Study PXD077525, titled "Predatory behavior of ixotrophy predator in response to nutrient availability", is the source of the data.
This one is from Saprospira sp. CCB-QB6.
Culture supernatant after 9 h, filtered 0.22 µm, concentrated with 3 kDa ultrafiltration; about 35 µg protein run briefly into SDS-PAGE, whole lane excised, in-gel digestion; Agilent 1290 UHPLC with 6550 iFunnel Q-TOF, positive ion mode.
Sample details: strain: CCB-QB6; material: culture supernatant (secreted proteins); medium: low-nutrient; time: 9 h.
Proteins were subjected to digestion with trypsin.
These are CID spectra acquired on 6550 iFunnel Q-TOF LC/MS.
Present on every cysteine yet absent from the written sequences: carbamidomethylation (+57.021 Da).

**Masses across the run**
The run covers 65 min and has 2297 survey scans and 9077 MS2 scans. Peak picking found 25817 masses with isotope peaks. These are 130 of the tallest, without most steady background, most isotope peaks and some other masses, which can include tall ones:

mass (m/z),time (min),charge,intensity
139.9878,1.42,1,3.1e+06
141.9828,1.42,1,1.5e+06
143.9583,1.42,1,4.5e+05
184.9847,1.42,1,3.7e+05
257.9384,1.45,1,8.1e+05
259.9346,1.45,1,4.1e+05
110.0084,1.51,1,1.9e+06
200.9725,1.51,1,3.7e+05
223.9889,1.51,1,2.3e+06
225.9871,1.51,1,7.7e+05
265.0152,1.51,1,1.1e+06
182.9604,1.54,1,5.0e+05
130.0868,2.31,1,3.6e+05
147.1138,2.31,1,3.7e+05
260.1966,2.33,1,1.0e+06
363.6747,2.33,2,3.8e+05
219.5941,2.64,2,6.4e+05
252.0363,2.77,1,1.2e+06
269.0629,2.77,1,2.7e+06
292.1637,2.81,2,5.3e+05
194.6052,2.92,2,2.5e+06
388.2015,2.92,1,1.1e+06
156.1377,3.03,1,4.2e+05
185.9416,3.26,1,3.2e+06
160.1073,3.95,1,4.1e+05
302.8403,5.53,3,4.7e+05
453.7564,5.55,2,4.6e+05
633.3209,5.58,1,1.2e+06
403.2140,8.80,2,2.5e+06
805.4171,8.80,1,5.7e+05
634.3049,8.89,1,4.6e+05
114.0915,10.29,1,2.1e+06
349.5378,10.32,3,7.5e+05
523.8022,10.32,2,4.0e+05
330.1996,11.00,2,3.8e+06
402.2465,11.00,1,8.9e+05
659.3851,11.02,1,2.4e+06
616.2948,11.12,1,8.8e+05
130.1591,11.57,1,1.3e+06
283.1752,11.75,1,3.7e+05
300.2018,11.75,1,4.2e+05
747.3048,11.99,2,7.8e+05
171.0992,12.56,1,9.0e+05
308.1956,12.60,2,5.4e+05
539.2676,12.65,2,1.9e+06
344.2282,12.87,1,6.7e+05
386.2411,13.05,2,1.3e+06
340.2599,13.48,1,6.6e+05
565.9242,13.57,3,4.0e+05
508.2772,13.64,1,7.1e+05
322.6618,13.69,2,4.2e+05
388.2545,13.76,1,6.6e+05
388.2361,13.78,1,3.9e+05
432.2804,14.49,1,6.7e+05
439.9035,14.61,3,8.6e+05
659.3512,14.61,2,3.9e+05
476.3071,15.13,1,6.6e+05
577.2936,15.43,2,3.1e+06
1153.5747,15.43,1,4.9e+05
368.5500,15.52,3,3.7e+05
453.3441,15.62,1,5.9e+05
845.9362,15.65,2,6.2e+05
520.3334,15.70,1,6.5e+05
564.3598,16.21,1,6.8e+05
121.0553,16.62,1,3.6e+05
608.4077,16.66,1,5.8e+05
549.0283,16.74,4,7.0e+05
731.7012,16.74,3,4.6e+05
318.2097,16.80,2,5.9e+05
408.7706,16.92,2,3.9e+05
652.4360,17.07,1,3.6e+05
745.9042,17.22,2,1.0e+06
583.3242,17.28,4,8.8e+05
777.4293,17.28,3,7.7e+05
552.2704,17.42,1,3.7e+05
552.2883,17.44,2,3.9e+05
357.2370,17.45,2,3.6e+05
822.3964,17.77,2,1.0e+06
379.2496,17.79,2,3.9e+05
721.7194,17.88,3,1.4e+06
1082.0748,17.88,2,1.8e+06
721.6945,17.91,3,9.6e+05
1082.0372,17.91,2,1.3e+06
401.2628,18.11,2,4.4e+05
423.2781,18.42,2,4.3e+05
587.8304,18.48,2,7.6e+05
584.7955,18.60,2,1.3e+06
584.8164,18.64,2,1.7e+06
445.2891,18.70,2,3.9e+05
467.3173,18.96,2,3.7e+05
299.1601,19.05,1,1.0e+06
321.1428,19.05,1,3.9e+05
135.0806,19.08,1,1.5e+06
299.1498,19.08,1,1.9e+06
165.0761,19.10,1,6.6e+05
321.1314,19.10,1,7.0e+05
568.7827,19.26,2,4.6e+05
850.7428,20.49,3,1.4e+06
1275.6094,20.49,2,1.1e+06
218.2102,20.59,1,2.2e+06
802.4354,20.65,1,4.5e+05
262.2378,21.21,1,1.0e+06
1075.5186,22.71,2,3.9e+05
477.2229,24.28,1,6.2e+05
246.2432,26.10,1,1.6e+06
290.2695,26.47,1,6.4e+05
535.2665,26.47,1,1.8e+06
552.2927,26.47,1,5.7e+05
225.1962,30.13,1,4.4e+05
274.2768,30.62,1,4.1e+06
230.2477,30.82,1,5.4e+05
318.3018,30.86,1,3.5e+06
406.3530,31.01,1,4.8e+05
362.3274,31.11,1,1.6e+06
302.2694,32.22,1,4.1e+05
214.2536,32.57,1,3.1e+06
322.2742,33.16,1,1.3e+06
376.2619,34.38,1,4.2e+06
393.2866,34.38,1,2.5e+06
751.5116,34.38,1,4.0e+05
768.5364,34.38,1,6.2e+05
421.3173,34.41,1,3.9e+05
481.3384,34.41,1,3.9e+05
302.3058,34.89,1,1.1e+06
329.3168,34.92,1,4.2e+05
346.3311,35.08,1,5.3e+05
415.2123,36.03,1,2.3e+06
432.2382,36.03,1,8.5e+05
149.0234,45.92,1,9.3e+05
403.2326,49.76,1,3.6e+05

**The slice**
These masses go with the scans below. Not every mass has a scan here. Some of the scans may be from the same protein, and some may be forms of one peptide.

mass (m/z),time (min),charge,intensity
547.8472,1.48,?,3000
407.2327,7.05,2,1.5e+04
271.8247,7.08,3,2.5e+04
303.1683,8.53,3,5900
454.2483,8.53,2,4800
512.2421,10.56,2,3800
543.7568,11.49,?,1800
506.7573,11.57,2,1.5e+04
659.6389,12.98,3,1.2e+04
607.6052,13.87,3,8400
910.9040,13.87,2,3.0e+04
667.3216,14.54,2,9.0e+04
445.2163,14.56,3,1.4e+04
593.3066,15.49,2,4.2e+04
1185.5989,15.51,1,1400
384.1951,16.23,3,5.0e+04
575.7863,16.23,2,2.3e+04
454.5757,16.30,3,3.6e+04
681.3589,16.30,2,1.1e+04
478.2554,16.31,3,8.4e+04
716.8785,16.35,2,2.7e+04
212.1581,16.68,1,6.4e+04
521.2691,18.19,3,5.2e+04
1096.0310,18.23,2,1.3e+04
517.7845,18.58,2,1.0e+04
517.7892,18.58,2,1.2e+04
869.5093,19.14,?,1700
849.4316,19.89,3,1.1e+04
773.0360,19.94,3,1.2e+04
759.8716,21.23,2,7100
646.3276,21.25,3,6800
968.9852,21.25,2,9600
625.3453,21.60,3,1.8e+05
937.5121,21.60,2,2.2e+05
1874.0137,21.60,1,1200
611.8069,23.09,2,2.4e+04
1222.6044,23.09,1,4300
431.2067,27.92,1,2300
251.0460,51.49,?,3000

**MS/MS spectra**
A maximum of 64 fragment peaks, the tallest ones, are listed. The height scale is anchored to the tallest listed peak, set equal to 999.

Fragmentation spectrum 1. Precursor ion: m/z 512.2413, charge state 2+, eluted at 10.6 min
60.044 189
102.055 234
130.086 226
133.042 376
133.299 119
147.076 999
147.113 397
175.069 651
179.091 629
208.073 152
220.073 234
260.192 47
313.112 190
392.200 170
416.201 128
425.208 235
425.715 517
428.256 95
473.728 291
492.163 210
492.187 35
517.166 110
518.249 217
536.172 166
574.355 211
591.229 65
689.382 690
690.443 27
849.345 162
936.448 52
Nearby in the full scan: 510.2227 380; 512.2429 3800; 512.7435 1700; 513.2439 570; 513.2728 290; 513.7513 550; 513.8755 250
Peptide: SSCN(deam)NTVIK
Chance of being right: 95%
Protein: PKD/Chitinase domain-containing protein (SapgrDRAFT_1353, J1I2X8, Saprospira grandis)
Identified fragments:
60.04  a1+
130.09  y1-NH3+
133.04  C(cam) immonium
147.08  a2+
147.11  y1+
175.07  b2+
260.19  y2+
416.20  y7-H2O++
425.21  y7++
574.36  y5+
689.38  y6+
936.45  y8+

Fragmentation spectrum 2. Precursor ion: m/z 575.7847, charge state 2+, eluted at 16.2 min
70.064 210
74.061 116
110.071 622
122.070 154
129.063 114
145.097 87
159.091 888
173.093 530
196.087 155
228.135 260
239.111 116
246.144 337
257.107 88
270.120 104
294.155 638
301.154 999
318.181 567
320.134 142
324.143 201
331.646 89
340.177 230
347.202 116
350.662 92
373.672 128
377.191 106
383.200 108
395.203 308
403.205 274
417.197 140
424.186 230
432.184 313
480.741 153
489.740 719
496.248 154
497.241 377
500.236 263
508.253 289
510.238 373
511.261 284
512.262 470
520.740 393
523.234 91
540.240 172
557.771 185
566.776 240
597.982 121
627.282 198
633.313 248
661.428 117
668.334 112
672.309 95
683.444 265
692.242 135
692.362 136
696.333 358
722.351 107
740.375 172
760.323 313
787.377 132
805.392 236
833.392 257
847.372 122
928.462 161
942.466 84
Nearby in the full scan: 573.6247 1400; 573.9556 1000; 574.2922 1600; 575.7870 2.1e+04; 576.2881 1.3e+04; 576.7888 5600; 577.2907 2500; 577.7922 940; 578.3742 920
Peptide: TATHEVGHWL
Chance of being right: 99%
Protein: MAM domain-containing protein (SGRA_0782, H6L1Y3, Saprospira grandis)
Identified fragments:
74.06  a1+
110.07  H immonium
145.10  a2+
159.09  W immonium
173.09  b2+
246.14  a3+
294.16  int. VGH
318.18  y2+
417.20  b8++
480.74  y8-H2O++
489.74  y8++
510.24  b9++
512.26  y4+
540.24  b5+
566.78  prec-H2O++
668.33  a7+
696.33  b7+
722.35  y6-H2O+
740.38  y6+
805.39  a8+
833.39  b8+

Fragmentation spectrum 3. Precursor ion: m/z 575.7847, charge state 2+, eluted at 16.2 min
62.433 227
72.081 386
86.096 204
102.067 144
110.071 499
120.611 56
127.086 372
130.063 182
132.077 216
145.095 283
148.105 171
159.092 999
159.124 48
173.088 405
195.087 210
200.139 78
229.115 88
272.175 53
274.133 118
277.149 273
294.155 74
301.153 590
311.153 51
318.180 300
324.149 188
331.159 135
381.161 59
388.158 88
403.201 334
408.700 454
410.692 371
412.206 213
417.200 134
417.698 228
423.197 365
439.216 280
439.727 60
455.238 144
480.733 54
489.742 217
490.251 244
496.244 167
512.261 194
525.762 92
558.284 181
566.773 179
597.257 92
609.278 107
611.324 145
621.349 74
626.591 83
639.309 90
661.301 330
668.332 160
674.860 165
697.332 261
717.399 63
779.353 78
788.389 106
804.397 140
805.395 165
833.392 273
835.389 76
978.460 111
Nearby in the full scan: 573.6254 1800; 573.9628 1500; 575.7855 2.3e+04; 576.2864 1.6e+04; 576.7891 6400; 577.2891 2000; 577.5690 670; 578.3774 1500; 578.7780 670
The same precursor as scan 2 and at about the same time. Shared peaks include scan 2's b8+, b8++, y2+, y4+ and y8++.
Peptide: TATHEVGHWL
Chance of being right: 99%
Protein: MAM domain-containing protein (SGRA_0782, H6L1Y3, Saprospira grandis)
Identified fragments:
72.08  V immonium
86.10  L/I immonium
110.07  H immonium
145.10  a2+
159.09  W immonium
294.16  int. VGH
311.15  b6-H2O++
318.18  y2+
417.20  b8++
423.20  int. HEVG
439.22  y7++
455.24  y3+
480.73  y8-H2O++
489.74  y8++
512.26  y4+
566.77  prec-H2O++
611.32  y5+
639.31  b6+
805.40  a8+
833.39  b8+
978.46  y8+

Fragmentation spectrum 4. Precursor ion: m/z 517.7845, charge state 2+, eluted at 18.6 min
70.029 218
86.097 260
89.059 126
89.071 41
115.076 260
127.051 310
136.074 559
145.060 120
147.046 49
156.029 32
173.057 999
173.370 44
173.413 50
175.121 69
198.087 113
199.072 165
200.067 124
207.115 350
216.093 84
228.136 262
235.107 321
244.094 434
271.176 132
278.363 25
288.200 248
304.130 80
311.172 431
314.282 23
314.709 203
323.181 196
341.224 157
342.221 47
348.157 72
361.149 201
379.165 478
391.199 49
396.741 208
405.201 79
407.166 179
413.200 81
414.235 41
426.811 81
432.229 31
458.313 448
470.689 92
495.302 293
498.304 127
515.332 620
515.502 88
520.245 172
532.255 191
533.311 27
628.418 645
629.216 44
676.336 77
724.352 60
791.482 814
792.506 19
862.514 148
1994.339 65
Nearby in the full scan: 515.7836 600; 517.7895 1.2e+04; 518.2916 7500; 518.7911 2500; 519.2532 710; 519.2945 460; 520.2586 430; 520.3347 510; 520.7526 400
Peptide: N(deam)GAYLGGIIR
Chance of being right: 98%
Protein: Gliding motility-associated C-terminal domain-containing protein (SGRA_3669, H6L6W0, Saprospira grandis)
Identified fragments:
86.10  L/I immonium
136.07  Y immonium
145.06  a2+
156.03  b2-NH3+
173.06  b2+
175.12  y1+
228.14  int. LGG
244.09  b3+
271.18  y2-NH3+
288.20  y2+
314.71  y6++
379.17  a4+
391.20  int. YLGG
407.17  b4+
458.31  y4+
498.30  y5-NH3+
515.33  y5+
520.25  b5+
628.42  y6+
791.48  y7+
862.51  y8+

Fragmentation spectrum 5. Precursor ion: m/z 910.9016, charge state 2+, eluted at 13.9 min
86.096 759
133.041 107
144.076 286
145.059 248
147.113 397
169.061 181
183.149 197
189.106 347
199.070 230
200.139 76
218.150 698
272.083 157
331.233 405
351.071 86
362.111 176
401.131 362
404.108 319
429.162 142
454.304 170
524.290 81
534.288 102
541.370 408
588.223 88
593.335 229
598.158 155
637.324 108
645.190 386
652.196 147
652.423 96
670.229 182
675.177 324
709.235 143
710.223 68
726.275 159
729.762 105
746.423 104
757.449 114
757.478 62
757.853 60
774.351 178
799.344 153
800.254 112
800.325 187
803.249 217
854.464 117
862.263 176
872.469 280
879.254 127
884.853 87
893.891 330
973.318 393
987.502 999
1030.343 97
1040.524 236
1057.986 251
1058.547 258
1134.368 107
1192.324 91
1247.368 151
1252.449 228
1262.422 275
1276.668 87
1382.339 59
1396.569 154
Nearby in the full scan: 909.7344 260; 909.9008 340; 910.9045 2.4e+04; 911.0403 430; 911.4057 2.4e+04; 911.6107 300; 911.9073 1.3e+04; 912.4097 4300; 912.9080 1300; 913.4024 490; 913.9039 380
Peptide: EGSCNNTADDSQ(deam)PILAK
Chance of being right: 95%
Protein: PKD domain protein (SapgrDRAFT_3463, J1I8C9, Saprospira grandis)
Identified fragments:
86.10  L/I immonium
145.06  int. GS
147.11  y1+
169.06  b2-H2O+
200.14  y2-H2O+
218.15  y2+
331.23  y3+
362.11  int. SCN
429.16  int. DSQ(deam)P
541.37  y5+
637.32  y12++
645.19  b6-NH3+
757.45  y7+
774.35  y14++
854.46  y8-H2O+
872.47  y8+
987.50  y9+
1040.52  y10-H2O+
1058.55  y10+
1134.37  b11-NH3+
1262.42  b12-H2O+

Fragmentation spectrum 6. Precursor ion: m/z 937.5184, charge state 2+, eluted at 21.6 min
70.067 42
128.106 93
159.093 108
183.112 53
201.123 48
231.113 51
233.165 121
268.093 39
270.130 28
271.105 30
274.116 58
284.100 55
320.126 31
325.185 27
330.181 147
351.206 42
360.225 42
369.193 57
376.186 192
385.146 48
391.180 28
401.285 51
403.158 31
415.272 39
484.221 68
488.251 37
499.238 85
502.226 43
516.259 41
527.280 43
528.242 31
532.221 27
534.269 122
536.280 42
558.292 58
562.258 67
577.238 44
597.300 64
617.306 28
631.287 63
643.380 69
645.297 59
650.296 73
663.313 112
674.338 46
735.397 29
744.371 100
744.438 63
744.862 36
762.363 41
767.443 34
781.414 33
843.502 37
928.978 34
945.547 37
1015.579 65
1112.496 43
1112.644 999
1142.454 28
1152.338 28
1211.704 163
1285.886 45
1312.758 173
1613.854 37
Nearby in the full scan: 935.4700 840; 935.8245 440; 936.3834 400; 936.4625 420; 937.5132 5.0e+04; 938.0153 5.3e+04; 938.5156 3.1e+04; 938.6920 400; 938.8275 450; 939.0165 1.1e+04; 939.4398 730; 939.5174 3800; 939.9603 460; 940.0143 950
Peptide: FIDWTVPTAVTGQGLIR
Chance of being right: 85%
Could also be: another sequence or form (prob. 15%)
Identified fragments:
70.07  P immonium
159.09  W immonium
183.11  int. TV-H2O
201.12  int. TV
233.17  a2+
376.19  b3+
401.29  y3+
403.16  int. DWT
502.23  int. DWTV
527.28  int. PTAVTG
534.27  a4+
562.26  b4+
643.38  y6+
645.30  b5-H2O+
663.31  b5+
744.37  b6-H2O+
744.44  y7+
843.50  y8+
1015.58  y10+
1112.64  y11+
1211.70  y12+
1312.76  y13+
1613.85  y15+

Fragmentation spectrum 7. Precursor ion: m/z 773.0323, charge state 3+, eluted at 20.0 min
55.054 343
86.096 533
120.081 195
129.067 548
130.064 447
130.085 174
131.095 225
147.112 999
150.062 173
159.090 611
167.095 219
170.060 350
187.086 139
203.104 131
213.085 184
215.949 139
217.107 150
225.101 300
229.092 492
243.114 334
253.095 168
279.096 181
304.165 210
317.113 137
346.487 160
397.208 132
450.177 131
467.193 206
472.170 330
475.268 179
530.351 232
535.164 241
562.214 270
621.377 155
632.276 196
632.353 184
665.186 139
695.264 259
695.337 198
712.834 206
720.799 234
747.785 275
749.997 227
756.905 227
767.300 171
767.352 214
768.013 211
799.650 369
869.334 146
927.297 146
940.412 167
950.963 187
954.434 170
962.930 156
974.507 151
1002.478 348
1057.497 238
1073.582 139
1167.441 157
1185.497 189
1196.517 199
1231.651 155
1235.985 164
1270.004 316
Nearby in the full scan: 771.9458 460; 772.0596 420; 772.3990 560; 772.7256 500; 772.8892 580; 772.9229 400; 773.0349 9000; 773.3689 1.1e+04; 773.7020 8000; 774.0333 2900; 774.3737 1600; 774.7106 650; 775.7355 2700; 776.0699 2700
Peptide: unidentified

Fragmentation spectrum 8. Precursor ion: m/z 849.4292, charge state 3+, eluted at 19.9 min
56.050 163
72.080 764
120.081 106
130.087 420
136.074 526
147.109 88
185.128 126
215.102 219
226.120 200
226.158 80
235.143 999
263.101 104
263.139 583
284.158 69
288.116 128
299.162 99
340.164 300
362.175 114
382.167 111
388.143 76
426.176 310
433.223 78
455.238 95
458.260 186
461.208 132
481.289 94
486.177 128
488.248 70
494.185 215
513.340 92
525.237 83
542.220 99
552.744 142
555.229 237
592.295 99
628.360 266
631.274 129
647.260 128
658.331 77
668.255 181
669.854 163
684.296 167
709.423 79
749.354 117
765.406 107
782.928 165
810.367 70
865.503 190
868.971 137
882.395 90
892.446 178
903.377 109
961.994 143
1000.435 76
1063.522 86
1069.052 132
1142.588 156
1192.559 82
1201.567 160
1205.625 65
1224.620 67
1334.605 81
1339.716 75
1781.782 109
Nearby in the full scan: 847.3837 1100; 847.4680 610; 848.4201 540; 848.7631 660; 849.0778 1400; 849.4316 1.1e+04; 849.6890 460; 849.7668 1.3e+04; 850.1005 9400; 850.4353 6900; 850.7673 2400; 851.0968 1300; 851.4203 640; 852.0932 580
Peptide: VYFDVDATAINASN(deam)ISHVDGPVLK
Chance of being right: 40%
Could also be: VYFDVDATAIN(deam)ASNISHVDGPVLK (prob. 40%); another sequence or form (prob. 20%)
Protein: IPT/TIG domain-containing protein (SapgrDRAFT_3105, J0PAT8, Saprospira grandis)
Identified fragments (first sequence):
72.08  V immonium
120.08  F immonium
130.09  y1-NH3+
136.07  Y immonium
185.13  int. AI
215.10  int. DV
235.14  a2+
263.14  b2+
513.34  y5+
525.24  b4+
628.36  y6+
709.42  y7-H2O+
782.93  y15++
810.37  b7+
868.97  y17++
961.99  y19++
1069.05  y21++
1142.59  y22++
1192.56  b11-NH3+

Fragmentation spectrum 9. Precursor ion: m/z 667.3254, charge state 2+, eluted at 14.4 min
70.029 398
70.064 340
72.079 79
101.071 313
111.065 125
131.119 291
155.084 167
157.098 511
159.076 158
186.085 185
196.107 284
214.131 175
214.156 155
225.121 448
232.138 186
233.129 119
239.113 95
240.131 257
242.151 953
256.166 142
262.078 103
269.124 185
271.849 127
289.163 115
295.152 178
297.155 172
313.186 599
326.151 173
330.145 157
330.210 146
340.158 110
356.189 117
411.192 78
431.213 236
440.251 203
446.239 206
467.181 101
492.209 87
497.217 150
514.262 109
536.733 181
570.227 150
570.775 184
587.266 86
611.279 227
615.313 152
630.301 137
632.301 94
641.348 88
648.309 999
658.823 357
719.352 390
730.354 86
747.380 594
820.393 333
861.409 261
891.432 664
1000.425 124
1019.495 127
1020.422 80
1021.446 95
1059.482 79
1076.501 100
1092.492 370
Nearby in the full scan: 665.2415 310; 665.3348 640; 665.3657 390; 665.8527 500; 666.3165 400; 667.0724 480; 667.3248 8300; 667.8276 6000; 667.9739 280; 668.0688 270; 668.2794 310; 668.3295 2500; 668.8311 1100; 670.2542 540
Peptide: GTVGQATAPFDGGR
Chance of being right: 99%
Protein: MAM domain-containing protein (SGRA_0782, H6L1Y3, Saprospira grandis)
Identified fragments:
70.06  P immonium
72.08  V immonium
101.07  Q immonium
159.08  b2+
214.13  y2-H2O+
232.14  y2+
240.13  b3-H2O+
289.16  y3+
297.16  b4-H2O+
514.26  b6+
615.31  b7+
630.30  y6-H2O+
648.31  y6+
658.82  prec-NH3++
719.35  y7+
820.39  y8+
891.43  y9+
1019.50  y10+
1059.48  y11-NH3+
1076.50  y11+

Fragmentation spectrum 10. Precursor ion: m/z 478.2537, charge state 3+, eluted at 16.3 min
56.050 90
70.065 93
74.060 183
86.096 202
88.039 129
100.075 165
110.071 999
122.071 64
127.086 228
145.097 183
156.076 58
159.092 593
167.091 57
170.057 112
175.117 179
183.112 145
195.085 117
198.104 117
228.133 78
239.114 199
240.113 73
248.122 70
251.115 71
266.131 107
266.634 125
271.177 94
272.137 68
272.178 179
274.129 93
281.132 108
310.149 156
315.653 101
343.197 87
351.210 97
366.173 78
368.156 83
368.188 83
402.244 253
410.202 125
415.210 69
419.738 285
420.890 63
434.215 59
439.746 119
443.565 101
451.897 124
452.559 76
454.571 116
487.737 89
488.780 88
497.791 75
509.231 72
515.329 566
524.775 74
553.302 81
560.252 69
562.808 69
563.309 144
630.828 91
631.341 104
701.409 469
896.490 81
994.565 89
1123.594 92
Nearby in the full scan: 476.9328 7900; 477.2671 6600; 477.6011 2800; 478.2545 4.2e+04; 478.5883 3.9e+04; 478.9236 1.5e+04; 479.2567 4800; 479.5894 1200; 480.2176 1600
Peptide: ATHEVGHWLNLR
Chance of being right: 99%
Protein: MAM domain-containing protein (SGRA_0782, H6L1Y3, Saprospira grandis)
Identified fragments:
74.06  T immonium
86.10  L/I immonium
110.07  H immonium
145.10  a2+
159.09  W immonium
167.09  int. GH-CO
175.12  y1+
195.09  int. GH
228.13  int. LN
239.11  int. TH
271.18  y2-NH3+
310.15  b3+
351.21  y5++
366.17  int. HEV
368.16  int. THE
402.24  y3+
419.74  y6++
420.89  y10+++
454.57  y11+++
497.79  y8++
515.33  y4+
553.30  y9-H2O++
630.83  y10++
701.41  y5+
994.57  y8+
1123.59  y9+

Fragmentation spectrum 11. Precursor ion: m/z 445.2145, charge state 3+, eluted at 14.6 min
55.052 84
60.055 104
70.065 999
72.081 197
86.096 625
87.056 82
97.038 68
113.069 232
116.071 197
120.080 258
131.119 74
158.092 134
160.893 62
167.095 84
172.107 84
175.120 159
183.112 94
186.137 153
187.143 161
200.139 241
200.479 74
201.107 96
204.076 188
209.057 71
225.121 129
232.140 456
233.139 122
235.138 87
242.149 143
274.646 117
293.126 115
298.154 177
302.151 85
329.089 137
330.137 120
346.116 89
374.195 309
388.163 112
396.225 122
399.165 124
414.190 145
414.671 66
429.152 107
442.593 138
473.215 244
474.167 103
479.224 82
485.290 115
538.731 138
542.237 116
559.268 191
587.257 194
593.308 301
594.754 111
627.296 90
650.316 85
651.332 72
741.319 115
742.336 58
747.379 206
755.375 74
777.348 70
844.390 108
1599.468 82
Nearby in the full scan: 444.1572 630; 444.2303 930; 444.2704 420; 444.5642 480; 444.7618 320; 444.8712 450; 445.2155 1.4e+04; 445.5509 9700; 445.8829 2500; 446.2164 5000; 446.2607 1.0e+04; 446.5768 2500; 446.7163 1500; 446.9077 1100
Peptide: LQPCSPGFVDGR as its M+1 isotope
Chance of being right: 90%
Protein: PDK repeat-containing protein (SapgrDRAFT_3288, J0PBA8, Saprospira grandis)
Identified fragments:
70.07  P immonium
72.08  V immonium
86.10  L/I immonium
120.08  F immonium
158.09  y1-NH3+
175.12  y1+
225.12  b2-NH3+
232.14  y2+
242.15  b2+
302.15  int. PGF
330.14  y3-NH3+
374.20  y7++
593.31  y5+
650.32  y6+
747.38  y7+

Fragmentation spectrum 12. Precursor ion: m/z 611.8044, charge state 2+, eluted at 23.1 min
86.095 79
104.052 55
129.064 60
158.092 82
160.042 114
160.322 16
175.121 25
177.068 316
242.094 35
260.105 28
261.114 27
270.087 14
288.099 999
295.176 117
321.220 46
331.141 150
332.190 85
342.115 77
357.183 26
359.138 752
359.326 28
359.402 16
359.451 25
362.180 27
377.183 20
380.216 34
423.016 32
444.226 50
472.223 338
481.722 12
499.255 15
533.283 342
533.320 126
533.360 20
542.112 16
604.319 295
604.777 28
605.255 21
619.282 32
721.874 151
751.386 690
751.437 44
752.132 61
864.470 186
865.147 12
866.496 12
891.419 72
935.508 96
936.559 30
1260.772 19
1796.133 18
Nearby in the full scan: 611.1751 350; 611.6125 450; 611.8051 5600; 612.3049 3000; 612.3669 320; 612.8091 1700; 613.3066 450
Peptide: (fo)-MQALFAPGGFR
Chance of being right: 90%
Protein: MAM domain-containing protein (SGRA_0782, H6L1Y3, Saprospira grandis)
Identified fragments:
86.10  L/I immonium
104.05  M immonium
158.09  y1-NH3+
160.04  b1+
175.12  y1+
260.11  a2+
270.09  b2-H2O+
288.10  b2+
331.14  a3+
342.12  b3-NH3+
359.14  b3+
362.18  y3-NH3+
444.23  a4+
472.22  b4+
533.28  y5+
604.32  y6+
619.28  b5+
751.39  y7+
864.47  y8+
935.51  y9+

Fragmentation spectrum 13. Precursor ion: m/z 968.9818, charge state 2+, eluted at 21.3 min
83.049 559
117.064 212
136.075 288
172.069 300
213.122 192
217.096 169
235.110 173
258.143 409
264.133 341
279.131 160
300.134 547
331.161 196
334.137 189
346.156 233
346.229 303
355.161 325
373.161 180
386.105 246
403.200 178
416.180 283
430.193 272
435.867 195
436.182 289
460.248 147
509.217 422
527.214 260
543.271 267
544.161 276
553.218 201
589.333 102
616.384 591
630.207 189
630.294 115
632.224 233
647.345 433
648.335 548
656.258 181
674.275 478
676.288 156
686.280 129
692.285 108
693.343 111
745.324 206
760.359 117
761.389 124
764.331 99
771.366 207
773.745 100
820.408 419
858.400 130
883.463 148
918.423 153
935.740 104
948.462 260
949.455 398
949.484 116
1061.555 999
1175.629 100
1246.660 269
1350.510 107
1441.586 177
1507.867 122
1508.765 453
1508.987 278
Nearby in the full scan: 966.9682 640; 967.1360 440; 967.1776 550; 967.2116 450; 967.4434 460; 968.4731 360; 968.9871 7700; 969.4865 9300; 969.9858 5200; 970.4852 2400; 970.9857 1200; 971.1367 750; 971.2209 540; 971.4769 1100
Peptide: SGNGLDFALIETASTN(deam)GIR
Chance of being right: 70%
Could also be: another sequence or form (prob. 30%)
Protein: Endonuclease i (SGRA_1645, H6LA95, Saprospira grandis), if the peptide is right
Identified fragments:
117.06  a2+
334.14  int. DFA
460.25  y4+
527.21  b6-NH3+
648.34  y6+
674.28  b7-NH3+
745.32  b8-NH3+
820.41  y8+
858.40  b9-NH3+
949.46  y9+
1175.63  y11+
1246.66  y12+
1508.77  y14+

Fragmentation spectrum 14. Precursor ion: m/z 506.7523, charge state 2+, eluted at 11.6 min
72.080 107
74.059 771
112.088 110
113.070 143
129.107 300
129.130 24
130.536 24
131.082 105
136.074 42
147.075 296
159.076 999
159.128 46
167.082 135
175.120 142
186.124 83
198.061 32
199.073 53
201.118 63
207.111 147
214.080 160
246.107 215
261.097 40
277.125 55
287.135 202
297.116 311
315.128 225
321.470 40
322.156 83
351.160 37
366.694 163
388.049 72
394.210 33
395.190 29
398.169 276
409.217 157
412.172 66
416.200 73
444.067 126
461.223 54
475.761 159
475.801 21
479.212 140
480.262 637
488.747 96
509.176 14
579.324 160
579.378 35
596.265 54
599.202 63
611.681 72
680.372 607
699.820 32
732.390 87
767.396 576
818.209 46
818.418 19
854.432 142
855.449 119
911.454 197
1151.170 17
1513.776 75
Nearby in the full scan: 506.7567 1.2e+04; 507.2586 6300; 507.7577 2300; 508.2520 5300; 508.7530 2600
Peptide: TGSSTVAAYR
Chance of being right: 90%
Protein: IPT/TIG domain-containing protein (SapgrDRAFT_3105, J0PAT8, Saprospira grandis)
Identified fragments:
72.08  V immonium
74.06  a1+
112.09  R-NH3 immonium
131.08  a2+
136.07  Y immonium
159.08  b2+
175.12  y1+
246.11  b3+
315.13  b4-H2O+
409.22  y3+
480.26  y4+
579.32  y5+
680.37  y6+
767.40  y7+
854.43  y8+
911.45  y9+

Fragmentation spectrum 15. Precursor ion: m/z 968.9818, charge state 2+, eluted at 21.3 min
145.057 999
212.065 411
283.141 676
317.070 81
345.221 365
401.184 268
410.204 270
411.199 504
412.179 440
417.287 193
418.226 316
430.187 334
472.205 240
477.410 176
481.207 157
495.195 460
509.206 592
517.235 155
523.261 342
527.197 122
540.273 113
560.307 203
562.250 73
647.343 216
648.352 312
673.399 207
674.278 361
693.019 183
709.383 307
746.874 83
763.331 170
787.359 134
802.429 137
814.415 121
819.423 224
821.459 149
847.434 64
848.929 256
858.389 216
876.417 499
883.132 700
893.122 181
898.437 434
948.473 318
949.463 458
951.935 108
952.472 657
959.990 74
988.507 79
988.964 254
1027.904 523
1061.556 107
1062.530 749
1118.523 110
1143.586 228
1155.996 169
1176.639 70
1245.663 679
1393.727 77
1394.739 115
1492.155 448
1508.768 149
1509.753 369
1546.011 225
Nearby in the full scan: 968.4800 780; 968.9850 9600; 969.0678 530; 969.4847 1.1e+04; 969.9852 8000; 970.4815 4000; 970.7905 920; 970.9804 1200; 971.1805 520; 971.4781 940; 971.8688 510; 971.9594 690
Peptide: SGN(deam)GLDFALIETASTNGIR
Chance of being right: 90%
Protein: Endonuclease i (SGRA_1645, H6LA95, Saprospira grandis)
Identified fragments:
145.06  b2+
345.22  y3+
412.18  b5-H2O+
430.19  b5+
527.20  b6-H2O+
560.31  y5+
647.34  y6+
674.28  b7-H2O+
763.33  b8+
802.43  y15-NH3++
819.42  y8+
858.39  b9-H2O+
876.42  b9+
948.47  y9+
959.99  prec-H2O++
1061.56  y10+
1118.52  b11+
1245.66  y12+

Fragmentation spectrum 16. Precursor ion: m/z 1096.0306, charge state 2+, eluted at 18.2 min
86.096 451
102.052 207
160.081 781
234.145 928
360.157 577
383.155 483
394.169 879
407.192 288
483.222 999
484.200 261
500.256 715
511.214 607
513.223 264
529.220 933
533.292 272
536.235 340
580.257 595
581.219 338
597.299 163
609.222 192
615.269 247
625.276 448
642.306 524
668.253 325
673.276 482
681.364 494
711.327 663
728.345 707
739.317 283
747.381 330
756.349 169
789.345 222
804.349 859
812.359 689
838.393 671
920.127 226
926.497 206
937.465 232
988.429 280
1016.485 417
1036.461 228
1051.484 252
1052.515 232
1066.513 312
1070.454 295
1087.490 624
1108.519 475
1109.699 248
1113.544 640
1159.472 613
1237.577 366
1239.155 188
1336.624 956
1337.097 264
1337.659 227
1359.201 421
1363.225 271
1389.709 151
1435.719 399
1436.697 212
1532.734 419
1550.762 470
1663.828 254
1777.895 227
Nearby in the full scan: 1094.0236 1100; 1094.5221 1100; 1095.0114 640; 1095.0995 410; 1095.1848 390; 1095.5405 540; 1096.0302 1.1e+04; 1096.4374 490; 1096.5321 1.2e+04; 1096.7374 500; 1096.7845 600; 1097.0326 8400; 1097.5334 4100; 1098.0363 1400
Peptide: LGEDNINVVEGNEQFIS(fo)ASK
Chance of being right: 35%
Could also be: another sequence or form (prob. 65%)
Protein: Serine protease 1 (PRSS1, P00760, Bos taurus), a common contaminant, if the peptide is right
Identified fragments:
86.10  L/I immonium
234.15  y2+
511.21  b5-H2O+
529.22  b5+
533.29  y5+
625.28  b6-NH3+
642.31  b6+
739.32  b7-NH3+
756.35  b7+
838.39  b8-NH3+
937.47  y8+
1066.51  b10-NH3+
1108.52  y10+
1237.58  y11+
1336.62  y12+
1435.72  y13+
1532.73  y14-NH3+

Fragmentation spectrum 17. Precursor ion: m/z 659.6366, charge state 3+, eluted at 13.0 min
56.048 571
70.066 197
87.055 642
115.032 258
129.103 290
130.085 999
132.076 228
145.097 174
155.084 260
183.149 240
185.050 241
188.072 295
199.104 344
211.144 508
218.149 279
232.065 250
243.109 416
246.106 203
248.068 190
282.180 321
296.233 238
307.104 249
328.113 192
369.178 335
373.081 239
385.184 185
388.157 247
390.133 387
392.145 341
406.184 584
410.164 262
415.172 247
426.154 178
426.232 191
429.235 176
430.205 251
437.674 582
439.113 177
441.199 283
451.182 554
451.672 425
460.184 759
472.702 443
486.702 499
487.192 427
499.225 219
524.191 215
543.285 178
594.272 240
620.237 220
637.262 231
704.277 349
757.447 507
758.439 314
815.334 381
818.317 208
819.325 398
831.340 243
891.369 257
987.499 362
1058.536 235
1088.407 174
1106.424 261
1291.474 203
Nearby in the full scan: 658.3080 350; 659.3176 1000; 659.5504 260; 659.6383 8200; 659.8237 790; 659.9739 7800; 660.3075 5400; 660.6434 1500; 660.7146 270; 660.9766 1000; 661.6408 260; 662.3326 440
Against scan 5, this peptide measures about 156.10 Da heavier. Recurring here: that scan's y2+, y7+, y9+ and y10+.
Peptide: REGSCNNTADDSQ(deam)PILAK
Chance of being right: 80%
Could also be: another sequence or form (prob. 20%)
Protein: PKD domain protein (SapgrDRAFT_3463, J1I8C9, Saprospira grandis), if the peptide is right
Identified fragments:
70.07  P immonium
87.06  N immonium
129.10  y1-H2O+
130.09  y1-NH3+
218.15  y2+
430.21  b4+
451.18  b8-H2O++
451.67  b8-NH3++
460.18  b8++
486.70  b9-H2O++
487.19  b9-NH3++
704.28  b6+
757.45  y7+
815.33  b15-NH3++
818.32  b7+
987.50  y9+
1058.54  y10+
1088.41  b10-NH3+

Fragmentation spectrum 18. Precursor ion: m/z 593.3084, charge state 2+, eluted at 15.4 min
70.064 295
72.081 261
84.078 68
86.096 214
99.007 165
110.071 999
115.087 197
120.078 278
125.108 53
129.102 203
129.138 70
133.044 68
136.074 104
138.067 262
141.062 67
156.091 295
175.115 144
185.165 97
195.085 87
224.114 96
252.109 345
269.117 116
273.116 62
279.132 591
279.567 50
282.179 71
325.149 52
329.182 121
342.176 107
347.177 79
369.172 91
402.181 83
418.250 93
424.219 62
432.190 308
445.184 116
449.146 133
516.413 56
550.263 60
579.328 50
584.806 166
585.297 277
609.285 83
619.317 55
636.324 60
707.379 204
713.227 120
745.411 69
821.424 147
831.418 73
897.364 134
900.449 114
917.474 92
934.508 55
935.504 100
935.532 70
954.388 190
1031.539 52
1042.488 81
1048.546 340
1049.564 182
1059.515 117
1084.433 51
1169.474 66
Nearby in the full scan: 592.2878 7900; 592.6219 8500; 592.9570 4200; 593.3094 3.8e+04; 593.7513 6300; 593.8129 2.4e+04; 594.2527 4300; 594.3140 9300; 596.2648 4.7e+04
Peptide: HNINASNIFR
Chance of being right: 99%
Protein: Carboxypeptidase regulatory-like domain-containing protein (SapgrDRAFT_1579, J1I3K0, Saprospira grandis)
Identified fragments:
86.10  L/I immonium
110.07  H immonium
120.08  F immonium
175.12  y1+
224.11  a2+
252.11  b2+
273.12  int. NAS
342.18  int. NIN
347.18  b3-H2O+
418.25  y3-NH3+
550.26  b5+
619.32  y5-NH3+
707.38  y6+
821.42  y7+
917.47  y8-NH3+
934.51  y8+
1048.55  y9+

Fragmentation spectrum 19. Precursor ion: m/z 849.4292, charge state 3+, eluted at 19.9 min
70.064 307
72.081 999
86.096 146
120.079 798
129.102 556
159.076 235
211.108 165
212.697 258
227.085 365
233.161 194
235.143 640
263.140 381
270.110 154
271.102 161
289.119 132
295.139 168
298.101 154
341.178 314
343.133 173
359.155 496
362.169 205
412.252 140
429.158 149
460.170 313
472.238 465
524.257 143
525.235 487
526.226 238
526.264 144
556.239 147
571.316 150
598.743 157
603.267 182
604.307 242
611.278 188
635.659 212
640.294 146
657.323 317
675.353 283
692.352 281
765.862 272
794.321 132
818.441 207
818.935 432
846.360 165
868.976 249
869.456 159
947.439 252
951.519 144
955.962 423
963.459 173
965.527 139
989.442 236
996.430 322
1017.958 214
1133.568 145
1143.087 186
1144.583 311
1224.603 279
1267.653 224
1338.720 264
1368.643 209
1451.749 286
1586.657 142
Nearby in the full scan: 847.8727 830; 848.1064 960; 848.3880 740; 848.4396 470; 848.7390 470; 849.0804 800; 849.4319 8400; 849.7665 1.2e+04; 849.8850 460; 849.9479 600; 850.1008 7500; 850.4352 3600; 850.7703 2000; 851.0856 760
Peptide: VYFDVDATAIN(deam)ASNISHVDGPVLK
Chance of being right: 50%
Could also be: VYFDVDATAINASN(deam)ISHVDGPVLK (prob. 30%); another sequence or form (prob. 20%)
Protein: IPT/TIG domain-containing protein (SapgrDRAFT_3105, J0PAT8, Saprospira grandis), if the peptide is right
Identified fragments (first sequence):
70.06  P immonium
72.08  V immonium
86.10  L/I immonium
120.08  F immonium
129.10  y1-H2O+
235.14  a2+
263.14  b2+
270.11  int. DGP
359.16  int. DATA
362.17  int. FDV
525.24  b4+
818.44  y16++
868.98  y17++
951.52  y9+
1133.57  y22-H2O++
1368.64  b13+
1451.75  y14+

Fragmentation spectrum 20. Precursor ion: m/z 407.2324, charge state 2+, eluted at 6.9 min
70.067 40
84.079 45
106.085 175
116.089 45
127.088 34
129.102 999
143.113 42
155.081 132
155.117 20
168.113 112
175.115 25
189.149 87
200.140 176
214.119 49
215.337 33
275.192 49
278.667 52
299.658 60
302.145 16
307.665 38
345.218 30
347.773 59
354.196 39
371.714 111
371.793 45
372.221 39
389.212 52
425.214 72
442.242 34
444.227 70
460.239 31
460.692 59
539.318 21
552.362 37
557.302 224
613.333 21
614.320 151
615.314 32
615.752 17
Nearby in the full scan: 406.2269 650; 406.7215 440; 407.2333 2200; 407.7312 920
Peptide: AKGPN(deam)GLR
Chance of being right: 90%
Protein: PDK repeat-containing protein (SapgrDRAFT_0822, J1I2N2, Saprospira grandis)
Identified fragments:
70.07  P immonium
84.08  K-NH3 immonium
200.14  b2+
307.67  y6++
345.22  y3+
371.71  y7++
442.24  y4-H2O+
557.30  y5+
614.32  y6+

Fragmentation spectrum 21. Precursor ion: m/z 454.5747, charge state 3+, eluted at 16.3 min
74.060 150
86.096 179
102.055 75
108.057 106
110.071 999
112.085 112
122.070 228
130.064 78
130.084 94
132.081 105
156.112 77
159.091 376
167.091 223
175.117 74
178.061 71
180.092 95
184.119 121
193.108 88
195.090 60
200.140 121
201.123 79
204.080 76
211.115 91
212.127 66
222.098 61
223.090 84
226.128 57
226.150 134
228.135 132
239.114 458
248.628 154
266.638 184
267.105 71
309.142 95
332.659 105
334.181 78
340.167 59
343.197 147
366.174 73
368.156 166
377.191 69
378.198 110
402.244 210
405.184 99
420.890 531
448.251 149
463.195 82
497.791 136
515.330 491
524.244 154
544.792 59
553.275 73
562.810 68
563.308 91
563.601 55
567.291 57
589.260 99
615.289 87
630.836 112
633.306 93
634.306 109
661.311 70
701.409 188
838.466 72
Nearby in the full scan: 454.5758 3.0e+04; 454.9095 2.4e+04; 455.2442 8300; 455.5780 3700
Against scan 10, the neutral mass is about 71.04 Da lighter. The two peak together, so the shorter may have broken off the longer in the ion source. Recurring here: that scan's y1+, y3+, y4+, y5+, y8++, y10++ and y10+++. Shifted by that mass: scan 10's b3+ to 239.11 (b2+ here).
Peptide: THEVGHWLNLR
Chance of being right: 99%
Protein: MAM domain-containing protein (SGRA_0782, H6L1Y3, Saprospira grandis)
Identified fragments:
74.06  a1+
86.10  L/I immonium
102.06  E immonium
110.07  H immonium
112.09  R-NH3 immonium
159.09  W immonium
167.09  int. GH-CO
175.12  y1+
195.09  int. GH
200.14  int. LN-CO
211.12  a2+
228.14  int. LN
239.11  b2+
340.17  a3+
366.17  int. HEV
368.16  b3+
402.24  y3+
420.89  y10+++
448.25  y7++
497.79  y8++
515.33  y4+
524.24  b5+
630.84  y10++
633.31  a6+
661.31  b6+
701.41  y5+
838.47  y6+

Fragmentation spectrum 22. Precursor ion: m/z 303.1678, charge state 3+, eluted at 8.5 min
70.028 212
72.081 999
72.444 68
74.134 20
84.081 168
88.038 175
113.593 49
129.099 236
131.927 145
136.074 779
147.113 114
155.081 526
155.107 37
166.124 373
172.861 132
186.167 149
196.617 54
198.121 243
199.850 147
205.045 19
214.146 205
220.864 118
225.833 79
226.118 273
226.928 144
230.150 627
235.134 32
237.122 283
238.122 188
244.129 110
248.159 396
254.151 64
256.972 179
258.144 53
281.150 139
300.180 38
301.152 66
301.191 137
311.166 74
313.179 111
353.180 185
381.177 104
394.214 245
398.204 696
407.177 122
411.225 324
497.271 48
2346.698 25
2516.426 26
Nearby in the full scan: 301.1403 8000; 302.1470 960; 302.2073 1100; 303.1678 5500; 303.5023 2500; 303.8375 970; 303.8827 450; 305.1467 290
Peptide: N(deam)KPGVYTK
Chance of being right: 98%
Protein: Serine protease 1 (PRSS1, P00760, Bos taurus), a common contaminant
Identified fragments:
72.08  V immonium
84.08  K-NH3 immonium
88.04  a1+
136.07  Y immonium
147.11  y1+
155.08  int. PG
226.12  b2-H2O+
230.15  y2-H2O+
244.13  b2+
248.16  y2+
254.15  int. PGV
381.18  b4-NH3+
398.20  b4+
411.23  y3+
497.27  b5+

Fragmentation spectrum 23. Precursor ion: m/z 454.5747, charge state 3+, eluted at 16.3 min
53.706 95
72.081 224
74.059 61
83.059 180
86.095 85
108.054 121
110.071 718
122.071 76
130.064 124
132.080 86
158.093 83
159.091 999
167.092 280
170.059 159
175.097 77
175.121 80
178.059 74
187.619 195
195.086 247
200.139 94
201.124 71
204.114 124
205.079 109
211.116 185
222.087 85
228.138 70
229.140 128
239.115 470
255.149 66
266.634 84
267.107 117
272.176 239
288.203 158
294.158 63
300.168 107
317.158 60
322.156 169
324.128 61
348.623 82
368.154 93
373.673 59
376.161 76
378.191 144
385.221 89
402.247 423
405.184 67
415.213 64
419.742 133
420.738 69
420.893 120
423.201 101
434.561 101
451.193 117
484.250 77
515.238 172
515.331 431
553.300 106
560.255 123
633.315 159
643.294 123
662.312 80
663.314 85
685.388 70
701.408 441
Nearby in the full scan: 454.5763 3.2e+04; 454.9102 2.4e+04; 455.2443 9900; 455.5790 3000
Same precursor as scan 21 and at about the same time. Shared peaks include that scan's b2+, b3+, y1+, y3+, y4+, y5+ and y10+++.
Peptide: THEVGHWLNLR
Chance of being right: 99%
Protein: MAM domain-containing protein (SGRA_0782, H6L1Y3, Saprospira grandis)
Identified fragments:
72.08  V immonium
74.06  a1+
86.10  L/I immonium
110.07  H immonium
158.09  y1-NH3+
159.09  W immonium
167.09  int. GH-CO
175.12  y1+
195.09  int. GH
211.12  a2+
239.12  b2+
267.11  int. HE
288.20  y2+
294.16  int. VGH
322.16  b6-H2O++
368.15  b3+
385.22  y3-NH3+
402.25  y3+
419.74  y6++
420.89  y10+++
423.20  int. HEVG
515.33  y4+
553.30  y9-H2O++
643.29  b6-H2O+
701.41  y5+

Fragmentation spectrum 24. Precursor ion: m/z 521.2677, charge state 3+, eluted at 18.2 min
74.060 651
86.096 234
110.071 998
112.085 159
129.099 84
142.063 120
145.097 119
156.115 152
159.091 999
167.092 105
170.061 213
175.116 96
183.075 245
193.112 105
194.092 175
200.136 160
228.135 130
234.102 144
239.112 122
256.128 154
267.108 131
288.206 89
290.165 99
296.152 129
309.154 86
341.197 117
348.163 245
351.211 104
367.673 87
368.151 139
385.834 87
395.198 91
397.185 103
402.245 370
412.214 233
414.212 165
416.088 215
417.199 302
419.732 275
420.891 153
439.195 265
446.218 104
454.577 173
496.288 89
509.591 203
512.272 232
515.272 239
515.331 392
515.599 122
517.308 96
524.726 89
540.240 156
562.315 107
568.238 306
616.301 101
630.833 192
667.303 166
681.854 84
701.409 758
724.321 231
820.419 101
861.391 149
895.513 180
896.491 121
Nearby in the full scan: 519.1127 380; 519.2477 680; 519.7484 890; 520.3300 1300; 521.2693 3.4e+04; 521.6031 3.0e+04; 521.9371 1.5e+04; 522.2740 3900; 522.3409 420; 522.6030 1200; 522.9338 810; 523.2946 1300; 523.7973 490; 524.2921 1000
Against scan 10, this peptide measures about 129.04 Da heavier. Shared peaks include that scan's y3+, y4+, y5+, y5++, y6++, y10++, y10+++ and y11+++. Shifted by that mass, divided by the ion's charge: scan 10's b3+ to 439.20 (b4+ here), y8++ to 562.32 (y9++ here).
Peptide: (fo)-TATHEVGHWLNLR
Chance of being right: 70%
Could also be: T(fo)ATHEVGHWLNLR (prob. 10%); TAT(fo)HEVGHWLNLR (prob. 10%)
Protein: MAM domain-containing protein (SGRA_0782, H6L1Y3, Saprospira grandis)
Identified fragments (first sequence):
74.06  T immonium
86.10  L/I immonium
110.07  H immonium
159.09  W immonium
175.12  y1+
183.08  b2-H2O+
193.11  y3-NH3++
228.14  int. LN
239.11  int. TH
267.11  int. HE
288.21  y2+
351.21  y5++
402.25  y3+
414.21  int. WLN
419.73  y6++
420.89  y10+++
439.20  b4+
454.58  y11+++
515.27  prec-H2O+++
515.33  y4+
515.60  prec-NH3+++
540.24  a5+
562.32  y9++
568.24  b5+
630.83  y10++
667.30  b6+
701.41  y5+
724.32  b7+
861.39  b8+

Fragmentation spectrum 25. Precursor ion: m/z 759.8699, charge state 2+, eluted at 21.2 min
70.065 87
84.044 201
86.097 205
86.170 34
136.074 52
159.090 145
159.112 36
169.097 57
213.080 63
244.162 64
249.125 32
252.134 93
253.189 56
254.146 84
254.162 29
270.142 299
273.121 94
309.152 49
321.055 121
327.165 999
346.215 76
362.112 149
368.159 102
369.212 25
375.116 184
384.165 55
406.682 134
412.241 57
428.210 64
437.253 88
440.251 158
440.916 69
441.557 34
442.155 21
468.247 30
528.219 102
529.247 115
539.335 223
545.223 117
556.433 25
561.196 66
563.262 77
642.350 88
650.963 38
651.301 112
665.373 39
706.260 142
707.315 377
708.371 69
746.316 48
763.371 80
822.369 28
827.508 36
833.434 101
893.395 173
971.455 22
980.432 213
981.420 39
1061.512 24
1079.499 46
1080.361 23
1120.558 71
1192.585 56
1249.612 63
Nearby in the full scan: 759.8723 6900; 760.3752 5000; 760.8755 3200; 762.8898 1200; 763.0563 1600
Peptide: (fo)-LQGIVSWGSGCAQK
Chance of being right: 90%
Protein: Serine protease 1 (PRSS1, P00760, Bos taurus), a common contaminant
Identified fragments:
84.04  Q-NH3 immonium
86.10  L/I immonium
159.09  W immonium
252.13  b2-H2O+
270.14  b2+
309.15  b3-H2O+
327.17  b3+
346.22  y3+
362.11  int. GSGC
440.25  b4+
563.26  y5+
707.32  y7+
893.40  y8+
980.43  y9+
1079.50  y10+
1192.59  y11+
1249.61  y12+

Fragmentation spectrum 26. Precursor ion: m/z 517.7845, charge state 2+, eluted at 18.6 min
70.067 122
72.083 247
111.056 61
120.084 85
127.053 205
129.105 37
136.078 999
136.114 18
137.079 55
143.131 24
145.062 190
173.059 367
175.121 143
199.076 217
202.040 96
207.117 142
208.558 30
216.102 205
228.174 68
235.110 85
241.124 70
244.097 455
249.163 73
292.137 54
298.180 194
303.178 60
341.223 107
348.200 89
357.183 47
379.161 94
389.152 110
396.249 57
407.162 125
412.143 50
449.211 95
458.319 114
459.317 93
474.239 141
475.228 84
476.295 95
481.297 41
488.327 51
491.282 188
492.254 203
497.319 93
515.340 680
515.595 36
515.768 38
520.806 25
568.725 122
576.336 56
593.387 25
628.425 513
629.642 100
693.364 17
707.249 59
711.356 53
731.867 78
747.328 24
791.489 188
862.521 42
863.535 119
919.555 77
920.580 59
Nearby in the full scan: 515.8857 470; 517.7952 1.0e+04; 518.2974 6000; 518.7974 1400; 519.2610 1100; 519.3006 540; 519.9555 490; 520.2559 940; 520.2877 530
Same precursor as scan 4 and at about the same time. Shared peaks include scan 4's b3+, b4+, y1+, y4+, y5+, y6+, y7+ and y8+.
Peptide: N(deam)GAYLGGIIR
Chance of being right: 99%
Protein: Gliding motility-associated C-terminal domain-containing protein (SGRA_3669, H6L6W0, Saprospira grandis)
Identified fragments:
136.08  Y immonium
137.08  Y immonium 13C
145.06  a2+
173.06  b2+
175.12  y1+
207.12  int. AY-CO
216.10  a3+
235.11  int. AY
244.10  b3+
341.22  int. LGGI
389.15  b4-H2O+
396.25  y7++
407.16  b4+
458.32  y4+
515.34  y5+
628.43  y6+
791.49  y7+
862.52  y8+
919.56  y9+

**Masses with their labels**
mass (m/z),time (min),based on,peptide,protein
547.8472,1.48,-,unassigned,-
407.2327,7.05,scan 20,AKGPN(deam)GLR,PDK repeat-containing protein (J1I2N2)
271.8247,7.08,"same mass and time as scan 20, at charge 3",AKGPN(deam)GLR,PDK repeat-containing protein (J1I2N2)
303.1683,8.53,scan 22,N(deam)KPGVYTK,"PRSS1 of Bos taurus, a contaminant"
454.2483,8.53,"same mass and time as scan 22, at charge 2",N(deam)KPGVYTK,"PRSS1 of Bos taurus, a contaminant"
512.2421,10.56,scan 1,SSCN(deam)NTVIK,PKD/Chitinase domain-containing protein (J1I2X8)
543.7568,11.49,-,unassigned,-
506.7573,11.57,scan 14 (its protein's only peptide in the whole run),TGSSTVAAYR,IPT/TIG domain-containing protein (J0PAT8) (rests on one peptide)
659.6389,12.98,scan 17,REGSCNNTADDSQ(deam)PILAK (uncertain),"PKD domain protein (J1I8C9), if the peptide is right"
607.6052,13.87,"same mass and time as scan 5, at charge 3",EGSCNNTADDSQ(deam)PILAK,PKD domain protein (J1I8C9)
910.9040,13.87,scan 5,EGSCNNTADDSQ(deam)PILAK,PKD domain protein (J1I8C9)
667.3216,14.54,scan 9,GTVGQATAPFDGGR,MAM domain-containing protein (H6L1Y3)
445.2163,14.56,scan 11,LQPCSPGFVDGR as its M+1 isotope,PDK repeat-containing protein (J0PBA8)
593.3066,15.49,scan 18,HNINASNIFR,Carboxypeptidase regulatory-like domain-containing protein (J1I3K0)
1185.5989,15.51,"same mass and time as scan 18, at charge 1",HNINASNIFR,Carboxypeptidase regulatory-like domain-containing protein (J1I3K0)
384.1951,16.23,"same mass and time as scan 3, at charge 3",TATHEVGHWL,MAM domain-containing protein (H6L1Y3)
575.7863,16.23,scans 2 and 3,TATHEVGHWL,MAM domain-containing protein (H6L1Y3)
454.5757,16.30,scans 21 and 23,THEVGHWLNLR,MAM domain-containing protein (H6L1Y3)
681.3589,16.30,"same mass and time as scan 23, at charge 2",THEVGHWLNLR,MAM domain-containing protein (H6L1Y3)
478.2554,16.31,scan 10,ATHEVGHWLNLR,MAM domain-containing protein (H6L1Y3)
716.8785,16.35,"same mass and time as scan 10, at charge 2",ATHEVGHWLNLR,MAM domain-containing protein (H6L1Y3)
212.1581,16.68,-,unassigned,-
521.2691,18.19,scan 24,(fo)-TATHEVGHWLNLR (site uncertain),MAM domain-containing protein (H6L1Y3)
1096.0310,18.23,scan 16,LGEDNINVVEGNEQFIS(fo)ASK (only a guess),"PRSS1 of Bos taurus, a contaminant, if the peptide is right"
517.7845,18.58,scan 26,N(deam)GAYLGGIIR,Gliding motility-associated C-terminal domain-containing protein (H6L6W0)
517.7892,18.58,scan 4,N(deam)GAYLGGIIR,Gliding motility-associated C-terminal domain-containing protein (H6L6W0)
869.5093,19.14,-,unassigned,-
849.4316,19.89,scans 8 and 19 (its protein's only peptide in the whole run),VYFDVDATAIN(deam)ASNISHVDGPVLK (only a guess),"IPT/TIG domain-containing protein (J0PAT8), if the peptide is right (rests on one peptide)"
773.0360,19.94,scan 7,unassigned,-
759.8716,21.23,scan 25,(fo)-LQGIVSWGSGCAQK,"PRSS1 of Bos taurus, a contaminant"
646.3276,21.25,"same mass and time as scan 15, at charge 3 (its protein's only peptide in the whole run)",SGN(deam)GLDFALIETASTNGIR,Endonuclease i (H6LA95) (rests on one peptide)
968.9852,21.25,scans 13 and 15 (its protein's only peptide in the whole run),SGN(deam)GLDFALIETASTNGIR,Endonuclease i (H6LA95) (rests on one peptide)
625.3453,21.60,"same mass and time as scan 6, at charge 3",FIDWTVPTAVTGQGLIR,-
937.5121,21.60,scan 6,FIDWTVPTAVTGQGLIR,-
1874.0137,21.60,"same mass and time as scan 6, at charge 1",FIDWTVPTAVTGQGLIR,-
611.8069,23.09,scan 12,(fo)-MQALFAPGGFR,MAM domain-containing protein (H6L1Y3)
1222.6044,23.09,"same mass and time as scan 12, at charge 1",(fo)-MQALFAPGGFR,MAM domain-containing protein (H6L1Y3)
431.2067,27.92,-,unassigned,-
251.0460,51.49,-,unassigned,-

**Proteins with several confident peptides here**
- Scans 2, 3, 9, 10, 12, 21, 23 and 24: 6 peptides of MAM domain-containing protein (SGRA_0782, H6L1Y3, Saprospira grandis). These scans cover residues 215-241 and 304-314 of its 876 residues.
- Scans 8 and 14: 2 peptides of IPT/TIG domain-containing protein (SapgrDRAFT_3105, J0PAT8, Saprospira grandis). These scans cover residues 691-700 and 932-955 of its 1283 residues. Scan 19 may belong here too.
- Scans 22 and 25: 2 peptides of Serine protease 1 (PRSS1, P00760, Bos taurus), a common contaminant. These scans cover residues 210-231 of its 246 residues. Scan 16 may belong here too.